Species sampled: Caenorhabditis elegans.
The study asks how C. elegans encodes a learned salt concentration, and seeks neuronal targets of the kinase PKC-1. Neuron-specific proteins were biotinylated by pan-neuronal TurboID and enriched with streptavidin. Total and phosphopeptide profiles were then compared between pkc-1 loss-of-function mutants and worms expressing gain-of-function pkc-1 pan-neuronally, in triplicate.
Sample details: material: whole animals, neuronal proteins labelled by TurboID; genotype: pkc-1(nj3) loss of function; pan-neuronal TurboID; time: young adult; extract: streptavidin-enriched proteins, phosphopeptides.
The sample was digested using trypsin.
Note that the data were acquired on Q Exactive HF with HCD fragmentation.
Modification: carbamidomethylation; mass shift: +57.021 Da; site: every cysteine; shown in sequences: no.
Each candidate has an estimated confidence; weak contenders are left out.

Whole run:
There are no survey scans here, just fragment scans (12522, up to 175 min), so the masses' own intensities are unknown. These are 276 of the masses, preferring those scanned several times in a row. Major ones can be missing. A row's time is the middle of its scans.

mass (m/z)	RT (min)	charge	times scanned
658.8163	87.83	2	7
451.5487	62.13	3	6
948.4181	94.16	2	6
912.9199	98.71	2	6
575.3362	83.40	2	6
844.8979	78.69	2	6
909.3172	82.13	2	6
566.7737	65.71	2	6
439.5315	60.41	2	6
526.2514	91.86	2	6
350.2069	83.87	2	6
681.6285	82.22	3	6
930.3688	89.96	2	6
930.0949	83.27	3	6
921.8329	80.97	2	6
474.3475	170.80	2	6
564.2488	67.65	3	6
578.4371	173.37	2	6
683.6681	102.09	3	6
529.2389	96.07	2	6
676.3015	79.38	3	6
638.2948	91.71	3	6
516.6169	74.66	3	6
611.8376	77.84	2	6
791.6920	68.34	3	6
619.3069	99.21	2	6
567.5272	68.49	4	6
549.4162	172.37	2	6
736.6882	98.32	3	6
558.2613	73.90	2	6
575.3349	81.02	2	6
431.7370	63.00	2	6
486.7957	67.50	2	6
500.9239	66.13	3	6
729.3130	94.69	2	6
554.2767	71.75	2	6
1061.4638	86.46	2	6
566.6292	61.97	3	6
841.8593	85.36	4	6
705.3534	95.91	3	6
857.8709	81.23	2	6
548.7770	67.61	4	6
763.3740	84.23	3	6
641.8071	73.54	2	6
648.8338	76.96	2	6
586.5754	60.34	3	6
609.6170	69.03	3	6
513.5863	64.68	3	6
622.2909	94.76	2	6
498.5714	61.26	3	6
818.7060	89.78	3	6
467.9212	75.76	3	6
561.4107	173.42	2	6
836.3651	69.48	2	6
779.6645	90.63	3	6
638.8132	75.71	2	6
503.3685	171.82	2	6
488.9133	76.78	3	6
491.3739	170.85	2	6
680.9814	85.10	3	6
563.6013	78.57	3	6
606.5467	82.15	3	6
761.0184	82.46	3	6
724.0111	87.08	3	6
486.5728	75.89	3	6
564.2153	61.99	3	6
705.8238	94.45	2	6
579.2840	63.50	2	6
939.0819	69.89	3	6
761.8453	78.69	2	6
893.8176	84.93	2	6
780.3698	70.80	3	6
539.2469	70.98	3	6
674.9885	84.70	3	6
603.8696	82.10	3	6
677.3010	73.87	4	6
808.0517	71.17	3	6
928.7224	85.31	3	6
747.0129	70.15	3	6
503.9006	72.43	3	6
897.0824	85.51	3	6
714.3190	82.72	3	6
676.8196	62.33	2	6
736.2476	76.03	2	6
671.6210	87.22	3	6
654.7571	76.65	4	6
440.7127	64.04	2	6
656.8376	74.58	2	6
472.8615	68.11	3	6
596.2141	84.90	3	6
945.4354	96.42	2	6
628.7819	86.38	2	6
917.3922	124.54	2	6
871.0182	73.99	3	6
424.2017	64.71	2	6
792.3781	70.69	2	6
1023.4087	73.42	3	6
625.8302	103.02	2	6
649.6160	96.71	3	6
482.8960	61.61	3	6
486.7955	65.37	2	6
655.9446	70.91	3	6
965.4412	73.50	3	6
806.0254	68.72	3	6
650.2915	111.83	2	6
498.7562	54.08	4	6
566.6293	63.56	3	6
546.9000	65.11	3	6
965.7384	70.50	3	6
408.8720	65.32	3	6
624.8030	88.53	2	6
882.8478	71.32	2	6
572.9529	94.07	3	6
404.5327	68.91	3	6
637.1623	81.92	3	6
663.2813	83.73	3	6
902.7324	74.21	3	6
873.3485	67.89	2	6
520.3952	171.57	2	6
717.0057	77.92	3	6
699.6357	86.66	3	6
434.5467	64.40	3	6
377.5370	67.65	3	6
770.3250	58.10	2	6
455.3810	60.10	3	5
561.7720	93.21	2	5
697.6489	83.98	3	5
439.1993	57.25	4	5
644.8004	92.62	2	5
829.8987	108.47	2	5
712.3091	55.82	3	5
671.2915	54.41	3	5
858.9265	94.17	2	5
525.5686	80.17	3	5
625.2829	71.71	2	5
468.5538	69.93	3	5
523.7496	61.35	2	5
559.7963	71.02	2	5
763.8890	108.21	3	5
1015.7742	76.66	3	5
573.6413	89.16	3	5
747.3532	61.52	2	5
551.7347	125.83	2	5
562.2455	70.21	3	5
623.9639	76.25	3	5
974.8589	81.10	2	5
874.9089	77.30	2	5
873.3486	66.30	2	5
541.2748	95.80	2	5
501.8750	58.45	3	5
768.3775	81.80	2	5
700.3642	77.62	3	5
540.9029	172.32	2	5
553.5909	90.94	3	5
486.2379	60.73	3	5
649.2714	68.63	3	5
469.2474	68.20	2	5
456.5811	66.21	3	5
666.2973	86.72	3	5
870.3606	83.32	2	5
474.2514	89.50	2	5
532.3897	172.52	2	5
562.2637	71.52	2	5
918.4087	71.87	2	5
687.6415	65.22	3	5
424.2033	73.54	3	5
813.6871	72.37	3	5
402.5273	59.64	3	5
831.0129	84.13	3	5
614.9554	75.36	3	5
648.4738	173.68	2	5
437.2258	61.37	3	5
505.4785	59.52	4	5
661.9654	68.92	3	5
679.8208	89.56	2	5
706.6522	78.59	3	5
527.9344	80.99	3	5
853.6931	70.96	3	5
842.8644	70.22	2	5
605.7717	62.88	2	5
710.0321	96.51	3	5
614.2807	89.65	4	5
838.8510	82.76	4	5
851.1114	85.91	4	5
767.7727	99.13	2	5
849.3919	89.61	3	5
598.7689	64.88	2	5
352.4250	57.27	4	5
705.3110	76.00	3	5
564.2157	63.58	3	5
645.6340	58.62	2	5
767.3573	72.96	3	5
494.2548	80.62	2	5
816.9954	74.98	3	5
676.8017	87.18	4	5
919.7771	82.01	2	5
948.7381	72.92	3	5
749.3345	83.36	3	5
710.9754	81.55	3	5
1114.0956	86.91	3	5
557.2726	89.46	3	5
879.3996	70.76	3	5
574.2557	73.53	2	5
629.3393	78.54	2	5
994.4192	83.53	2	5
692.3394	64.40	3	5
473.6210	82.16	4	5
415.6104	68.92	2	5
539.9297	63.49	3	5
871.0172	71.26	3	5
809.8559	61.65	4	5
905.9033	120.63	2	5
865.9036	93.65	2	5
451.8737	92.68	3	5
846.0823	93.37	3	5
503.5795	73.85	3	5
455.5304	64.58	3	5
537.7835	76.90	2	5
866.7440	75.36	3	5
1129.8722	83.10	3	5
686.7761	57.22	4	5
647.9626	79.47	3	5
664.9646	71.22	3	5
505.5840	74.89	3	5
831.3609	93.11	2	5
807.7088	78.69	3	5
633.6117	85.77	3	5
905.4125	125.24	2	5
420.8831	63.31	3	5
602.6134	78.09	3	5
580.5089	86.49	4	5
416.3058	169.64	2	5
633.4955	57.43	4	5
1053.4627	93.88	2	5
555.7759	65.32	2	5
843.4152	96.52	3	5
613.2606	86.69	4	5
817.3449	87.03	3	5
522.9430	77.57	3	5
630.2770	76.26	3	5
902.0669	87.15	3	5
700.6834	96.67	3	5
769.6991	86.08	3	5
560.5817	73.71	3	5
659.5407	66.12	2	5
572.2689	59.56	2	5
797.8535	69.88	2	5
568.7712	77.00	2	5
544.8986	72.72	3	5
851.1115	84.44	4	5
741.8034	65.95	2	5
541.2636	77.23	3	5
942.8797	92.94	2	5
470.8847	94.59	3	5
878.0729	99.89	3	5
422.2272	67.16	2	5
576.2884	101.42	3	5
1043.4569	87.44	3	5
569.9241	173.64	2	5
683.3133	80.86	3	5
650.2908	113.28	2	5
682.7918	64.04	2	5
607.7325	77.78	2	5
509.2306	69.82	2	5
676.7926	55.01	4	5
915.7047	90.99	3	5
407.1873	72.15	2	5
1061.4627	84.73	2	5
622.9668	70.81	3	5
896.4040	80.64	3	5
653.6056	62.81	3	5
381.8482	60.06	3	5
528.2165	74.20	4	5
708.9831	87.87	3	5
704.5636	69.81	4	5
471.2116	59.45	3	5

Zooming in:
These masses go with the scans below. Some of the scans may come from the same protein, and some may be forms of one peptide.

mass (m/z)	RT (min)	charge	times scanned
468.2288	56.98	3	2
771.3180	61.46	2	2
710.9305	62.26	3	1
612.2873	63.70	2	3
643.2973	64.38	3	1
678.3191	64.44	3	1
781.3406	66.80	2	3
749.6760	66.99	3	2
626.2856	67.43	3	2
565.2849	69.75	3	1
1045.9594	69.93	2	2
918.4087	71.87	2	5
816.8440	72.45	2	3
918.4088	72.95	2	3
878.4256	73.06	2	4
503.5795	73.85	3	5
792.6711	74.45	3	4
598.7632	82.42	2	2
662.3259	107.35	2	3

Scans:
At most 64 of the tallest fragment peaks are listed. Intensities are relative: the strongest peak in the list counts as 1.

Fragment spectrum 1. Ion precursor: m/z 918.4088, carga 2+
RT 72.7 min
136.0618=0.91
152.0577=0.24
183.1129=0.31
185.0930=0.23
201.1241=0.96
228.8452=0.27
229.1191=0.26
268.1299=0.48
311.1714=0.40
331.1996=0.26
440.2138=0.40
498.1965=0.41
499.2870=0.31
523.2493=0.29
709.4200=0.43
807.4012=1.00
Proposed sequence: EVGATTS[+79.9663]TTTPIVS[+79.9663]PSK
Assignment confidence: doubtful
Close rivals: EVGAT[+79.9663]TSTTTPIVS[+79.9663]PSK (doubtful); EVGATT[+79.9663]STTTPIVS[+79.9663]PSK (doubtful); EVGATTST[+79.9663]TTPIVS[+79.9663]PSK (doubtful)
Same sequence; the site is what is uncertain.
Ions assigned, taking the likeliest candidate: 807.40 (y7), 201.12 (a2), 268.13 (b3-18), 709.42 (y7-98), 498.20 (y4), 440.21 (b5-18), 499.29 (y5-98), 229.12 (b2), 331.20 (y3), 185.09 (PS internal)

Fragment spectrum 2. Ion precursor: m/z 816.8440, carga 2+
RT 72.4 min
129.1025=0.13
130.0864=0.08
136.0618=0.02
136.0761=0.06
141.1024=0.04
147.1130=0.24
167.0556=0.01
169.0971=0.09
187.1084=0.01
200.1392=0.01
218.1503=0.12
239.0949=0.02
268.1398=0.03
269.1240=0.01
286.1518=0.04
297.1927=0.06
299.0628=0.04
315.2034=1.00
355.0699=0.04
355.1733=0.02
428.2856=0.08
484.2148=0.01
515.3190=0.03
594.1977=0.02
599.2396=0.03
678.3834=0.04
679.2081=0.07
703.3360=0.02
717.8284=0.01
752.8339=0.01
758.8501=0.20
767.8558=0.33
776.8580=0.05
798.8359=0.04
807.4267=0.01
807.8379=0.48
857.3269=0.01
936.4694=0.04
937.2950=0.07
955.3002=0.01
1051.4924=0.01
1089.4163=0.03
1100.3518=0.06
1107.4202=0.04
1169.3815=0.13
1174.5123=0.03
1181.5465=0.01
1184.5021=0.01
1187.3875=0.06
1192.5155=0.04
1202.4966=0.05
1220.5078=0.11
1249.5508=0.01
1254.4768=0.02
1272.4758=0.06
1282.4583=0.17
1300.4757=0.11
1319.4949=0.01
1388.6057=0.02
Proposed sequence: ERS[+79.9663]EDEEYSLPAK
Assignment confidence: confident
Ions assigned: 315.20 (y3), 807.84 (p-18(2+)), 767.86 (p-98(2+)), 147.11 (y1), 129.10 (y1-18), 218.15 (y2), 1220.51 (b10-98), 1300.48 (b10-18), 169.10 (PA internal), 428.29 (y4), 130.09 (y1-17), 937.30 (b7-18), 679.21 (b5-18), 297.19 (y3-18), 136.08 (immonium Y), 1187.39 (b9-18), 1100.35 (b8-18), 286.15 (b2), 678.38 (y6), 936.47 (y8), 1107.42 (b9-98), 141.10 (PA-28 internal), 515.32 (y5), 599.24 (b5-98), 268.14 (b2-18), 1388.61 (b12-98), 703.34 (y12-98(2+)), 594.20 (b9-18(2+)), 355.17 (b3-98), 200.14 (y2-18), 1249.55 (y11-98), 269.12 (b2-17), 807.43 (y7), 1051.49 (y9), 955.30 (b7), 484.21 (b4-98), 857.33 (b7-98)

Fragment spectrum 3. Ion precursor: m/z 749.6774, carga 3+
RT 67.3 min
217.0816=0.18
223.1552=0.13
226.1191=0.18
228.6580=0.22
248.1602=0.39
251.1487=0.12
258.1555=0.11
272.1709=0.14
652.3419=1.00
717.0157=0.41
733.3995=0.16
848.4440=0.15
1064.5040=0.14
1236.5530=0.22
Proposed sequence: RTS[+79.9663]SGSLNKGDSEDGDVTLTK
Assignment confidence: doubtful
Close rivals: RTSS[+79.9663]GSLNKGDSEDGDVTLTK (doubtful); RTSSGS[+79.9663]LNKGDSEDGDVTLTK (doubtful)
Same sequence; the site is what is uncertain.
Ions assigned, taking the likeliest candidate: 717.02 (p-98(3+)), 248.16 (y2), 1236.55 (y12), 217.08 (SE internal), 733.40 (y7), 848.44 (y8), 1064.50 (y10), 258.16 (b2)

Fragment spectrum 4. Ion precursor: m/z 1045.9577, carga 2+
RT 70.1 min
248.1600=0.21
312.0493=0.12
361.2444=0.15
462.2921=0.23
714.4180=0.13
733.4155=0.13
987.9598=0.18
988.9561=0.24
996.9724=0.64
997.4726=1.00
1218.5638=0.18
Proposed sequence: TSSGSLNKGDS[+79.9663]EDGDVTLTK
Assignment confidence: tentative
Close rivals: TS[+79.9663]SGSLNKGDSEDGDVTLTK (doubtful); TSS[+79.9663]GSLNKGDSEDGDVTLTK (doubtful); TSSGS[+79.9663]LNKGDSEDGDVTLTK (doubtful)
Same sequence; the site is what is uncertain.
Ions assigned, taking the likeliest candidate: 997.47 (p-98(2+) iso1), 996.97 (p-98(2+)), 462.29 (y4), 248.16 (y2), 1218.56 (y12-98), 361.24 (y3), 733.42 (y7)

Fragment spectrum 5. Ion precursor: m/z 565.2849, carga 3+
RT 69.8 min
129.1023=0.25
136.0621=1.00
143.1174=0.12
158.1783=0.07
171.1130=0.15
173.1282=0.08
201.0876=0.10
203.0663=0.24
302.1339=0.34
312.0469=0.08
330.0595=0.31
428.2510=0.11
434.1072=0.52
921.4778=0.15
Proposed sequence: SDVAVAETPAVKT[+79.9663]PTK
Assignment confidence: leaning
Close rivals: SDVAVAETPAVKTPT[+79.9663]K (doubtful)
Same sequence; the site is what is uncertain.
Ions assigned, taking the likeliest candidate: 302.13 (b3), 129.10 (y1-18), 203.07 (b2), 921.48 (y8), 428.25 (y4-98)

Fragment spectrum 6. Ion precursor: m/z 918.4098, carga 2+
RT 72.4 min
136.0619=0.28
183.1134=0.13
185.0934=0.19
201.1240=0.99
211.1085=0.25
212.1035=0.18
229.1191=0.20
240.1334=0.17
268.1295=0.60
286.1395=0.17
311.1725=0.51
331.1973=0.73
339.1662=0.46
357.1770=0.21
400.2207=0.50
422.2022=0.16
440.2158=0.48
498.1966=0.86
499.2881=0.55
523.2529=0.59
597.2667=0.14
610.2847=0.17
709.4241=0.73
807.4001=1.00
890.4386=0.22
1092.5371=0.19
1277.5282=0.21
Proposed sequence: EVGATTSTTT[+79.9663]PIVS[+79.9663]PSK
Assignment confidence: leaning
Close rivals: EVGATTST[+79.9663]TTPIVS[+79.9663]PSK (doubtful)
Same sequence; the site is what is uncertain.
Ions assigned, taking the likeliest candidate: 807.40 (y7), 201.12 (a2), 498.20 (y4), 331.20 (y3), 709.42 (y7-98), 268.13 (b3-18), 499.29 (y5-98), 400.22 (y4-98), 440.22 (b5-18), 339.17 (b4-18), 211.11 (b2-18), 890.44 (y8-98), 357.18 (b4), 229.12 (b2), 185.09 (PS internal), 1092.54 (y10-98), 286.14 (b3), 597.27 (y5)

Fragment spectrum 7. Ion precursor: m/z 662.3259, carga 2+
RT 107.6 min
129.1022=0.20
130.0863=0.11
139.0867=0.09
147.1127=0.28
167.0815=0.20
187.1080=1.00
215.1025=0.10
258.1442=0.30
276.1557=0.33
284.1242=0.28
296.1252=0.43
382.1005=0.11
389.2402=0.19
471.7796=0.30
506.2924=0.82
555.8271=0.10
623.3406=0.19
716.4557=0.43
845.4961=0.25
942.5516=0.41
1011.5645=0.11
Proposed sequence: DVS[+79.9663]PETLLIEK
Assignment confidence: confident
Ions assigned: 187.11 (a2), 506.29 (y9-98(2+)), 716.46 (y6), 942.55 (y8), 276.16 (y2), 471.78 (y8(2+)), 258.14 (y2-18), 147.11 (y1), 284.12 (b3-98), 845.50 (y7), 129.10 (y1-18), 389.24 (y3), 382.10 (b3), 1011.56 (y9-98), 130.09 (y1-17), 215.10 (b2), 555.83 (y10-98(2+))

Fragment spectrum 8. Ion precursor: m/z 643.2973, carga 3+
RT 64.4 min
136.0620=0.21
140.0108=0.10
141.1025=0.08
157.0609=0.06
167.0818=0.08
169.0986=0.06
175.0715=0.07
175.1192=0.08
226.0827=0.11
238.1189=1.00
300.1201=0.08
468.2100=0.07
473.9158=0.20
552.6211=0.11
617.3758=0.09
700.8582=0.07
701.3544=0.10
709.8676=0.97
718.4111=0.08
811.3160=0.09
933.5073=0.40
Proposed sequence: SSS[+79.9663]PAPSDSVSQTNSLKR
Assignment confidence: leaning
Close rivals: SS[+79.9663]SPAPSDSVSQTNSLKR (doubtful); S[+79.9663]SSPAPSDSVSQTNSLKR (doubtful)
Same sequence; the site is what is uncertain.
Ions assigned, taking the likeliest candidate: 709.87 (y13(2+)), 933.51 (y8), 701.35 (y13-17(2+)), 617.38 (y5), 718.41 (y6), 141.10 (PA-28 internal), 300.12 (PSD internal), 175.12 (y1), 700.86 (y13-18(2+)), 175.07 (b2), 468.21 (PAPSD internal), 169.10 (PA internal), 157.06 (b2-18)

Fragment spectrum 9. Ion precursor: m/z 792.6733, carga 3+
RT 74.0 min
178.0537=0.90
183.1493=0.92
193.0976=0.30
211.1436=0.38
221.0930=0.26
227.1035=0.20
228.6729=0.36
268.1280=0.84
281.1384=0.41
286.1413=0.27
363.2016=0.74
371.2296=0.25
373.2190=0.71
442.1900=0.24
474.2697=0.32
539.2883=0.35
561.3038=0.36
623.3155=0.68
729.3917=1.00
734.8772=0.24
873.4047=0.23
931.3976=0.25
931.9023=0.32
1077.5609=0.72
Proposed sequence: TSPIPEGGTSS[+79.9663]PTSTS[+79.9663]PASTPTR
Assignment confidence: doubtful
Close rivals: TSPIPEGGTSSPTS[+79.9663]TS[+79.9663]PASTPTR (doubtful); TSPIPEGGTSS[+79.9663]PTS[+79.9663]TSPASTPTR (doubtful)
Same sequence; the site is what is uncertain.
Ions assigned, taking the likeliest candidate: 729.39 (y7), 268.13 (b3-18), 373.22 (y3), 561.30 (y5), 474.27 (y4), 286.14 (b3)

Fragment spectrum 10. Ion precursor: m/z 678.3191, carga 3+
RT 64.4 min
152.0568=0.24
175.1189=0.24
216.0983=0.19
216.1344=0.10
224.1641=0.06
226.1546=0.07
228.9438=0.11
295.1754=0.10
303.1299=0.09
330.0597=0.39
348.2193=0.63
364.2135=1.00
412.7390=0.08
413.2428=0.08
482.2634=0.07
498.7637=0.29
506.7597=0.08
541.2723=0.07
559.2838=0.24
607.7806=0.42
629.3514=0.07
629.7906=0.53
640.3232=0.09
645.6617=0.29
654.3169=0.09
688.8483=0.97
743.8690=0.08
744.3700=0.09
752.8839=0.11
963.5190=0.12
Proposed sequence: TNSKQPS[+79.9663]VDGDEPPAVRR
Assignment confidence: confident
Ions assigned: 688.85 (y13-98(2+)), 348.22 (y6(2+)), 498.76 (y9(2+)), 645.66 (p-98(3+)), 559.28 (b5), 175.12 (y1), 216.10 (b2), 752.88 (y14-98(2+)), 216.13 (SK internal), 640.32 (y12-98(2+)), 303.13 (b3), 412.74 (y7(2+)), 541.27 (b5-18)

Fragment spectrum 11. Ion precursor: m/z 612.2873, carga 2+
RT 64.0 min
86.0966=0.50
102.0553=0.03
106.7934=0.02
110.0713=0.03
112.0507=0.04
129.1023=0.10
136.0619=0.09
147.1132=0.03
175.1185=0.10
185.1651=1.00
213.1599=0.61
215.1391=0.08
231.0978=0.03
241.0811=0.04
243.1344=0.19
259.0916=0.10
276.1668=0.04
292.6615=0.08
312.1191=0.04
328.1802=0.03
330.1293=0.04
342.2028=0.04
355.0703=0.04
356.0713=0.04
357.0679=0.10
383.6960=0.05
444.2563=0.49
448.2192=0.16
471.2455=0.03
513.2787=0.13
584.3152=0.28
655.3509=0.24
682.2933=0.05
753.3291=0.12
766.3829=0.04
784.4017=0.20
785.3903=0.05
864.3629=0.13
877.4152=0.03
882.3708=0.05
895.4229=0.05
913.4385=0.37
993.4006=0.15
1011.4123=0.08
Proposed sequence: VLEEAAS[+79.9663]PATR
Assignment confidence: confident
Ions assigned: 185.17 (a2), 213.16 (b2), 86.10 (immonium L/I), 444.26 (y4), 913.44 (y9-98), 584.32 (y6-98), 655.35 (y7-98), 784.40 (y8-98), 243.13 (LE internal), 993.40 (y9-18), 513.28 (y5-98), 864.36 (y8-18), 753.33 (y7), 175.12 (y1), 259.09 (EE internal), 1011.41 (y9), 292.66 (y6-98(2+)), 215.14 (LE-28 internal), 682.29 (y6), 882.37 (y8), 241.08 (EE-18 internal), 342.20 (b3), 312.12 (EEA-18 internal), 276.17 (y2), 330.13 (EEA internal), 231.10 (EE-28 internal), 471.25 (b4), 328.18 (y7-98(2+)), 102.06 (immonium E)

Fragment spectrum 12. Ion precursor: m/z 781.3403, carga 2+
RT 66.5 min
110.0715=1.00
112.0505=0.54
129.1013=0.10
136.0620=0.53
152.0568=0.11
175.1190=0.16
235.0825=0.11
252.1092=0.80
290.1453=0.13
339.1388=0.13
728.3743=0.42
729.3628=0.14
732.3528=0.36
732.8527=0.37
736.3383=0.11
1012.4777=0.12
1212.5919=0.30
Proposed sequence: HNSISAGS[+79.9663]PLNNDR
Assignment confidence: tentative
Close rivals: HNSIS[+79.9663]AGSPLNNDR (doubtful)
Same sequence; the site is what is uncertain.
Ions assigned, taking the likeliest candidate: 110.07 (immonium H), 252.11 (b2), 728.37 (y6), 732.85 (p-98(2+) iso1), 732.35 (p-98(2+)), 1212.59 (y12-98), 175.12 (y1), 339.14 (b3), 290.15 (y2), 1012.48 (y10-98), 235.08 (b2-17), 736.34 (b8-98)

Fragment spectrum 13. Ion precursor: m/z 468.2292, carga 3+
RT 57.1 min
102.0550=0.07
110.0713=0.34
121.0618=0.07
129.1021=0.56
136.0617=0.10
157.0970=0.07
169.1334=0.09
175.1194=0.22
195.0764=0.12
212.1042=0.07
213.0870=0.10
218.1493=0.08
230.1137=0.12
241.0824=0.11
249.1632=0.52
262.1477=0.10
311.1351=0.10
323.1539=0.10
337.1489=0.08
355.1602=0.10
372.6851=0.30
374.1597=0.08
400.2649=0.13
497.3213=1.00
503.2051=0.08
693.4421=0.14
Proposed sequence: QEPSST[+79.9663]PVPPKR
Assignment confidence: tentative
Close rivals: QEPS[+79.9663]STPVPPKR (doubtful); QEPSS[+79.9663]TPVPPKR (doubtful)
Same sequence; the site is what is uncertain.
Ions assigned, taking the likeliest candidate: 497.32 (y4), 249.16 (y4(2+)), 175.12 (y1), 693.44 (y6), 400.26 (y3), 230.11 (a2), 241.08 (b2-17), 355.16 (b3), 337.15 (b3-18), 102.06 (immonium E)

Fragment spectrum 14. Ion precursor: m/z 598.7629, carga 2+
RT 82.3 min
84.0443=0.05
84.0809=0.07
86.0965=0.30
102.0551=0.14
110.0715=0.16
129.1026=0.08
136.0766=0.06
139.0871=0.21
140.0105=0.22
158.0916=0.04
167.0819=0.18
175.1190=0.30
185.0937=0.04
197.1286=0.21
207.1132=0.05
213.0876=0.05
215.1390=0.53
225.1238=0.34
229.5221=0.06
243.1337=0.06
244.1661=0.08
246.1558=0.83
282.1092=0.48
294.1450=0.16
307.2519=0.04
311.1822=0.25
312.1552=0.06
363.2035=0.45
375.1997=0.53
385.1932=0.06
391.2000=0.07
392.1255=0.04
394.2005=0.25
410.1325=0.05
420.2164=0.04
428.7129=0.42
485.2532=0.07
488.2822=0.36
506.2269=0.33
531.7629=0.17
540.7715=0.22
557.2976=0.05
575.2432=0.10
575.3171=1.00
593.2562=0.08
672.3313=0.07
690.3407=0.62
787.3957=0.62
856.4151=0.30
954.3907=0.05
Proposed sequence: ELS[+79.9663]PDSLEAR
Assignment confidence: confident
Ions assigned: 575.32 (y5), 246.16 (y2), 787.40 (y7), 690.34 (y6), 215.14 (a2), 375.20 (y3), 428.71 (y8-98(2+)), 488.28 (y4), 225.12 (b2-18), 856.42 (y8-98), 175.12 (y1), 86.10 (immonium L/I), 394.20 (y7(2+)), 102.06 (a1), 672.33 (y6-18), 485.25 (y9-98(2+)), 312.16 (b3-98), 243.13 (b2), 385.19 (y7-18(2+)), 213.09 (PD internal), 84.04 (immonium E-18), 954.39 (y8), 410.13 (b3), 392.13 (b3-18), 185.09 (PD-28 internal), 158.09 (y1-17)

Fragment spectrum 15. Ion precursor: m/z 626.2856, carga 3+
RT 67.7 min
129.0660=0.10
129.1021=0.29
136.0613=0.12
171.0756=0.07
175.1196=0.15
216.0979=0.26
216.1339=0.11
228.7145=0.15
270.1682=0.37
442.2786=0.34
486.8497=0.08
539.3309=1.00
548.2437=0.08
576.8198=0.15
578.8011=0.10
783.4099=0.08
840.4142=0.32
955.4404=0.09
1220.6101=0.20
Relative to scan 10, this peptide measures about 156.10 Da lighter. Recurring here: scan 10's b2 and y1. Shifted by that mass, divided by the ion's charge: scan 10's y6(2+) to 270.17 (y5(2+) here).
Proposed sequence: TNSKQPS[+79.9663]VDGDEPPAVR
Assignment confidence: leaning
Close rivals: TNS[+79.9663]KQPSVDGDEPPAVR (doubtful)
Same sequence; the site is what is uncertain.
Ions assigned, taking the likeliest candidate: 539.33 (y5), 270.17 (y5(2+)), 442.28 (y4), 840.41 (y8), 216.10 (b2), 1220.61 (y12-98), 175.12 (y1), 216.13 (SK internal), 955.44 (y9), 783.41 (y7)

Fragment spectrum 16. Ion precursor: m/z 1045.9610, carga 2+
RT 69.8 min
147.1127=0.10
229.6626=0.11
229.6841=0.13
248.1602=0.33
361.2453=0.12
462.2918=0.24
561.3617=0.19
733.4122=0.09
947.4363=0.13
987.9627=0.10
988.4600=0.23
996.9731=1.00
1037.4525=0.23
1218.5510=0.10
Proposed sequence: TSSGSLNKGDS[+79.9663]EDGDVTLTK
Assignment confidence: fairly confident
Ions assigned: 996.97 (p-98(2+)), 248.16 (y2), 462.29 (y4), 1037.45 (p-17(2+)), 561.36 (y5), 947.44 (b10), 361.25 (y3), 1218.55 (y12-98), 147.11 (y1), 733.41 (y7)

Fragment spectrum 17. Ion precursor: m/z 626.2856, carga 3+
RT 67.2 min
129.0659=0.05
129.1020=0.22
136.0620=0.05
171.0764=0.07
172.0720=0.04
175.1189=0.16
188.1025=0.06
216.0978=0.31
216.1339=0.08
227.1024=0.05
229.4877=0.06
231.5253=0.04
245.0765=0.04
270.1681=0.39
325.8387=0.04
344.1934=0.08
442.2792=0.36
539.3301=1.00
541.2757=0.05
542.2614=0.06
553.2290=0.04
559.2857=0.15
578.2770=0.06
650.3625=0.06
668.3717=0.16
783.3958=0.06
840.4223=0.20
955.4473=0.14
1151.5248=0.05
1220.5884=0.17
Against scan 10, this peptide measures about 156.10 Da lighter. The peaks in common include that scan's b2, b5 and y1. Moved by the same mass, divided by the ion's charge: scan 10's y6(2+) to 270.17 (y5(2+) here).
Proposed sequence: TNSKQPS[+79.9663]VDGDEPPAVR
Assignment confidence: confident
Ions assigned: 539.33 (y5), 270.17 (y5(2+)), 442.28 (y4), 216.10 (b2), 840.42 (y8), 1220.59 (y12-98), 668.37 (y6), 175.12 (y1), 559.29 (b5), 955.45 (y9), 344.19 (SKQ internal), 216.13 (SK internal), 783.40 (y7), 188.10 (a2), 542.26 (b5-17), 650.36 (y6-18), 541.28 (b5-18), 227.10 (EP internal), 245.08 (DE internal)

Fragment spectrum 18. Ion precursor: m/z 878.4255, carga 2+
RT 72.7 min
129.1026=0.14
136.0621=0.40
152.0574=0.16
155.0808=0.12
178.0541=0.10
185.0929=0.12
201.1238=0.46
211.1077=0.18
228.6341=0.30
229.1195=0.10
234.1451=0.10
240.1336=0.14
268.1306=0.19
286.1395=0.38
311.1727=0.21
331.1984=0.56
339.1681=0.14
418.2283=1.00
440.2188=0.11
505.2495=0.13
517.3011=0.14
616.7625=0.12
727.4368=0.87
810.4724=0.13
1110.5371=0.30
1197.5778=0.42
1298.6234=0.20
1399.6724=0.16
Proposed sequence: EVGATTSTTT[+79.9663]PIVSPSK
Assignment confidence: fairly confident
Ions assigned: 418.23 (y4), 727.44 (y7), 331.20 (y3), 201.12 (a2), 1197.58 (y11), 286.14 (b3), 1110.54 (y10), 1298.62 (y12), 268.13 (b3-18), 211.11 (b2-18), 1399.67 (y13), 517.30 (y5), 129.10 (y1-18), 339.17 (b4-18), 810.47 (y8-98), 505.25 (y9(2+)), 185.09 (SP internal), 440.22 (b5-18), 234.15 (y2), 229.12 (b2)

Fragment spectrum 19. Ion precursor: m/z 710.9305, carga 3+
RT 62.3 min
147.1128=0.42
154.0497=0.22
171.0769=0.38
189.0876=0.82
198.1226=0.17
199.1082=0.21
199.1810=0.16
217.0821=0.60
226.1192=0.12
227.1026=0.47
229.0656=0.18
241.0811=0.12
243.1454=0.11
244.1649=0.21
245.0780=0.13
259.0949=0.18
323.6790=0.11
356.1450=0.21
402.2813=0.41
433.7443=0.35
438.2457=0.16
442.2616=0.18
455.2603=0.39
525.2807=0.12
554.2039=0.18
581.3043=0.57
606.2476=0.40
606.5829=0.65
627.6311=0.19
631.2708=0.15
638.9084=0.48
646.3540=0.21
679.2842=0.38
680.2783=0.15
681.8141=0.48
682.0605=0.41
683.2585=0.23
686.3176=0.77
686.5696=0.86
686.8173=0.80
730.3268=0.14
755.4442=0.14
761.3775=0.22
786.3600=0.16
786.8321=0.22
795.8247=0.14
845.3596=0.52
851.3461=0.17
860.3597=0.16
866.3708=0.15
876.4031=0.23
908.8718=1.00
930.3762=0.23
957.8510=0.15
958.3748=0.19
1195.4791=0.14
Proposed sequence: none found

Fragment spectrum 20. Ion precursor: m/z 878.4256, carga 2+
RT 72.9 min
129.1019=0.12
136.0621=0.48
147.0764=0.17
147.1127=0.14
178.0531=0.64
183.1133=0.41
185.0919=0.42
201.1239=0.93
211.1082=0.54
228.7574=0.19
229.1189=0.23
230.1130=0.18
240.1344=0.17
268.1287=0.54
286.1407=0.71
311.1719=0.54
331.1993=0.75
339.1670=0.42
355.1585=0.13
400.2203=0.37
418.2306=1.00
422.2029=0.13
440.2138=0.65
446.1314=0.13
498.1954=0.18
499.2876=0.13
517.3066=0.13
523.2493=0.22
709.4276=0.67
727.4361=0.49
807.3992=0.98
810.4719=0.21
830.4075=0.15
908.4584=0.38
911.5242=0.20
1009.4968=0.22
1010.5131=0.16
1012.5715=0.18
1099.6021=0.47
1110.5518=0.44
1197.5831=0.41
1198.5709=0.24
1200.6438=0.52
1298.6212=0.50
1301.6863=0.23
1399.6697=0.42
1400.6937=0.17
Same precursor as scan 18 and at about the same time. A modification may sit on another residue here, which would move the fragments between the two sites. Shared peaks include that scan's b2, b3, y3, y10, y11, y12 and y13.
Proposed sequence: EVGATTSTTTPIVS[+79.9663]PSK
Assignment confidence: confident
Ions assigned: 807.40 (y7), 201.12 (a2), 331.20 (y3), 286.14 (b3), 709.43 (y7-98), 440.21 (b5-18), 211.11 (b2-18), 268.13 (b3-18), 1200.64 (y12-98), 1298.62 (y12), 1099.60 (y11-98), 1110.55 (y10), 1399.67 (y13), 339.17 (b4-18), 185.09 (PS internal), 1197.58 (y11), 908.46 (y8), 400.22 (y4-98), 1301.69 (y13-98), 229.12 (b2), 1009.50 (y9), 810.47 (y8-98), 911.52 (y9-98), 230.11 (GAT internal), 498.20 (y4), 1012.57 (y10-98), 147.11 (y1), 499.29 (y5-98), 129.10 (y1-18)

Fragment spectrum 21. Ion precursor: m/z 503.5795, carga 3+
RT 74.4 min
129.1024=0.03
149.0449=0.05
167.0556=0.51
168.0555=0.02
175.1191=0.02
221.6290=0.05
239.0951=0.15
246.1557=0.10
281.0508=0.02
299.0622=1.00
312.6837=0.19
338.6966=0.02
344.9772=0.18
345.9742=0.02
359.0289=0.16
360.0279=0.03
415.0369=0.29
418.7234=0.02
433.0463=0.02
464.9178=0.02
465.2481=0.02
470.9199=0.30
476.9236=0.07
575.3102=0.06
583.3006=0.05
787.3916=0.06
Compared with scan 14, this peptide measures about 312.21 Da heavier. Shared peaks include scan 14's y1, y2, y5 and y7.
Proposed sequence: RRELS[+79.9663]PDSLEAR
Assignment confidence: fairly confident
Ions assigned: 470.92 (p-98(3+)), 312.68 (b5-98(2+)), 246.16 (y2), 575.31 (y5), 787.39 (y7), 583.30 (b10-98(2+)), 221.63 (b3(2+)), 175.12 (y1), 418.72 (b7-98(2+))

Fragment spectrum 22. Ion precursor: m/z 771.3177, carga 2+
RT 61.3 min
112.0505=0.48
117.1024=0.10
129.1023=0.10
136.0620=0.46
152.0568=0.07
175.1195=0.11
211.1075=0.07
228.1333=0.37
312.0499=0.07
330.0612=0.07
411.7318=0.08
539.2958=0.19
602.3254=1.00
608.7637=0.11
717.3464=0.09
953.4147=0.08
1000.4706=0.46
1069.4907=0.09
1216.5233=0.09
Proposed sequence: VQM[+15.9949]S[+79.9663]PDADPSSGVR
Assignment confidence: fairly confident
Ions assigned: 602.33 (y6), 1000.47 (y10), 228.13 (b2), 608.76 (y12-98(2+)), 175.12 (y1), 1069.49 (y11-98), 717.35 (y7), 1216.52 (y12-98), 211.11 (b2-17)

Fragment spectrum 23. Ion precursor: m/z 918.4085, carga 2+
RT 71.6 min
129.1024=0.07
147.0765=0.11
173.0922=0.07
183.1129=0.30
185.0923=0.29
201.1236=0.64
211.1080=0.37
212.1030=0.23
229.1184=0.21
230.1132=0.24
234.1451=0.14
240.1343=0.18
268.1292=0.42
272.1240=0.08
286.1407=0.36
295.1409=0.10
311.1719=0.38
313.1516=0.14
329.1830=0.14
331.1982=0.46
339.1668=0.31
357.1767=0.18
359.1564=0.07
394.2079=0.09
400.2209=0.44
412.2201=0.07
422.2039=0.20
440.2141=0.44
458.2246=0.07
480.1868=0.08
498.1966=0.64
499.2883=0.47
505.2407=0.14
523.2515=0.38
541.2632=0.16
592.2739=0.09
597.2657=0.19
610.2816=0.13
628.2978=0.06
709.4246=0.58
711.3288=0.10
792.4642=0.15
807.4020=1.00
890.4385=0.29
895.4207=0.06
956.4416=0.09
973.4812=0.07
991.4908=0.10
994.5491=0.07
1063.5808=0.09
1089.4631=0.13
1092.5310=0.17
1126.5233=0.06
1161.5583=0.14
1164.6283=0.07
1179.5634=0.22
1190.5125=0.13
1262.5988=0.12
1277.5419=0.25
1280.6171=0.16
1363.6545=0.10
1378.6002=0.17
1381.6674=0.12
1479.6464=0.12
Relative to scan 20, this peptide measures about 79.97 Da heavier. Recurring here: that scan's b2, b3, y3, y4 and y7. Shifted by that mass: that scan's y9 to 1089.46, y10 to 1190.51, y11 to 1277.54, y12 to 1378.60, y13 to 1479.65.
Proposed sequence: EVGATTSTTT[+79.9663]PIVS[+79.9663]PSK
Assignment confidence: fairly confident
Ions assigned: 807.40 (y7), 498.20 (y4), 201.12 (a2), 709.42 (y7-98), 499.29 (y5-98), 331.20 (y3), 400.22 (y4-98), 440.21 (b5-18), 268.13 (b3-18), 211.11 (b2-18), 286.14 (b3), 339.17 (b4-18), 890.44 (y8-98), 185.09 (PS internal), 1277.54 (y11), 230.11 (GAT internal), 212.10 (GAT-18 internal), 1179.56 (y11-98), 229.12 (b2), 597.27 (y5), 357.18 (b4), 1092.53 (y10-98), 1378.60 (y12), 541.26 (b6-18), 1280.62 (y12-98), 329.18 (a4), 234.15 (y2), 1190.51 (y10), 1089.46 (y9), 1381.67 (y13-98), 1479.65 (y13), 991.49 (y9-98), 480.19 (y4-18), 173.09 (AT internal), 129.10 (y1-18), 458.22 (b5), 628.30 (b7-18)

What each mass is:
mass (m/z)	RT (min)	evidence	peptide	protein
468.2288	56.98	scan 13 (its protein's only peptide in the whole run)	QEPSST[+79.9663]PVPPKR (site uncertain)	rsu-1 (rests on one peptide)
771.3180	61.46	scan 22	VQM[+15.9949]S[+79.9663]PDADPSSGVR	fubl-1
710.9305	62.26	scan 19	unlabelled	-
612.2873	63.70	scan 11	VLEEAAS[+79.9663]PATR	itsn-1
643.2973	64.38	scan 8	SSS[+79.9663]PAPSDSVSQTNSLKR (site uncertain)	unc-31
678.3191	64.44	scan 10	TNSKQPS[+79.9663]VDGDEPPAVRR	unc-68
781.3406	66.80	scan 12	HNSISAGS[+79.9663]PLNNDR (site uncertain)	itsn-1
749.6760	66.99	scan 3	RTS[+79.9663]SGSLNKGDSEDGDVTLTK (site uncertain)	unc-31
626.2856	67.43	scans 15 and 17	TNSKQPS[+79.9663]VDGDEPPAVR	unc-68
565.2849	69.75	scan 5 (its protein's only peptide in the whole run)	SDVAVAETPAVKT[+79.9663]PTK (site uncertain)	hil-6 (or a close relative) (rests on one peptide)
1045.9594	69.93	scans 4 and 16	TSSGSLNKGDS[+79.9663]EDGDVTLTK	unc-31
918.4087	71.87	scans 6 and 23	EVGATTSTTT[+79.9663]PIVS[+79.9663]PSK	itsn-1
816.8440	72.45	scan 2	ERS[+79.9663]EDEEYSLPAK	fubl-1
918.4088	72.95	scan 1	EVGATTS[+79.9663]TTTPIVS[+79.9663]PSK (only a guess)	itsn-1, if the peptide is right
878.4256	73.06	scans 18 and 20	EVGATTSTTTPIVS[+79.9663]PSK	itsn-1
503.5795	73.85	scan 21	RRELS[+79.9663]PDSLEAR	rabx-5
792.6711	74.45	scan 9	TSPIPEGGTSS[+79.9663]PTSTS[+79.9663]PASTPTR (only a guess)	rabx-5, if the peptide is right
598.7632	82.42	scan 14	ELS[+79.9663]PDSLEAR	rabx-5
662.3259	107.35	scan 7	DVS[+79.9663]PETLLIEK	Myb_DNA-bind_5 domain-containing protein (Q21345)

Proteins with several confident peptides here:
- Scans 2 and 22: 2 peptides of K Homology domain-containing protein (fubl-1, Q17935). These scans cover residues 18-30 and 81-94 of its 589 residues.
- Scans 3, 4, 8 and 16: 3 peptides of Calcium-dependent secretion activator (unc-31, Q23658). These scans cover residues 40-57 and 420-440 of its 1378 residues.
- Scans 6, 11, 12, 18, 20 and 23: 3 peptides of Intersectin-1 (itsn-1, A0A0K3AS36). These scans cover residues 146-159, 838-854 and 1021-1031 of its 1087 residues. Scan 1 may belong here too.
- Scans 10, 15 and 17: 2 peptides of Ryanodine receptor (unc-68, A0A2C9C3E8). These scans cover residues 1377-1394 of its 5202 residues.
- Scans 14 and 21: 2 peptides of Rab5 GDP/GTP exchange factor (rabx-5, A0A486WY48). These scans cover residues 115-126 of its 520 residues. Scan 9 may belong here too.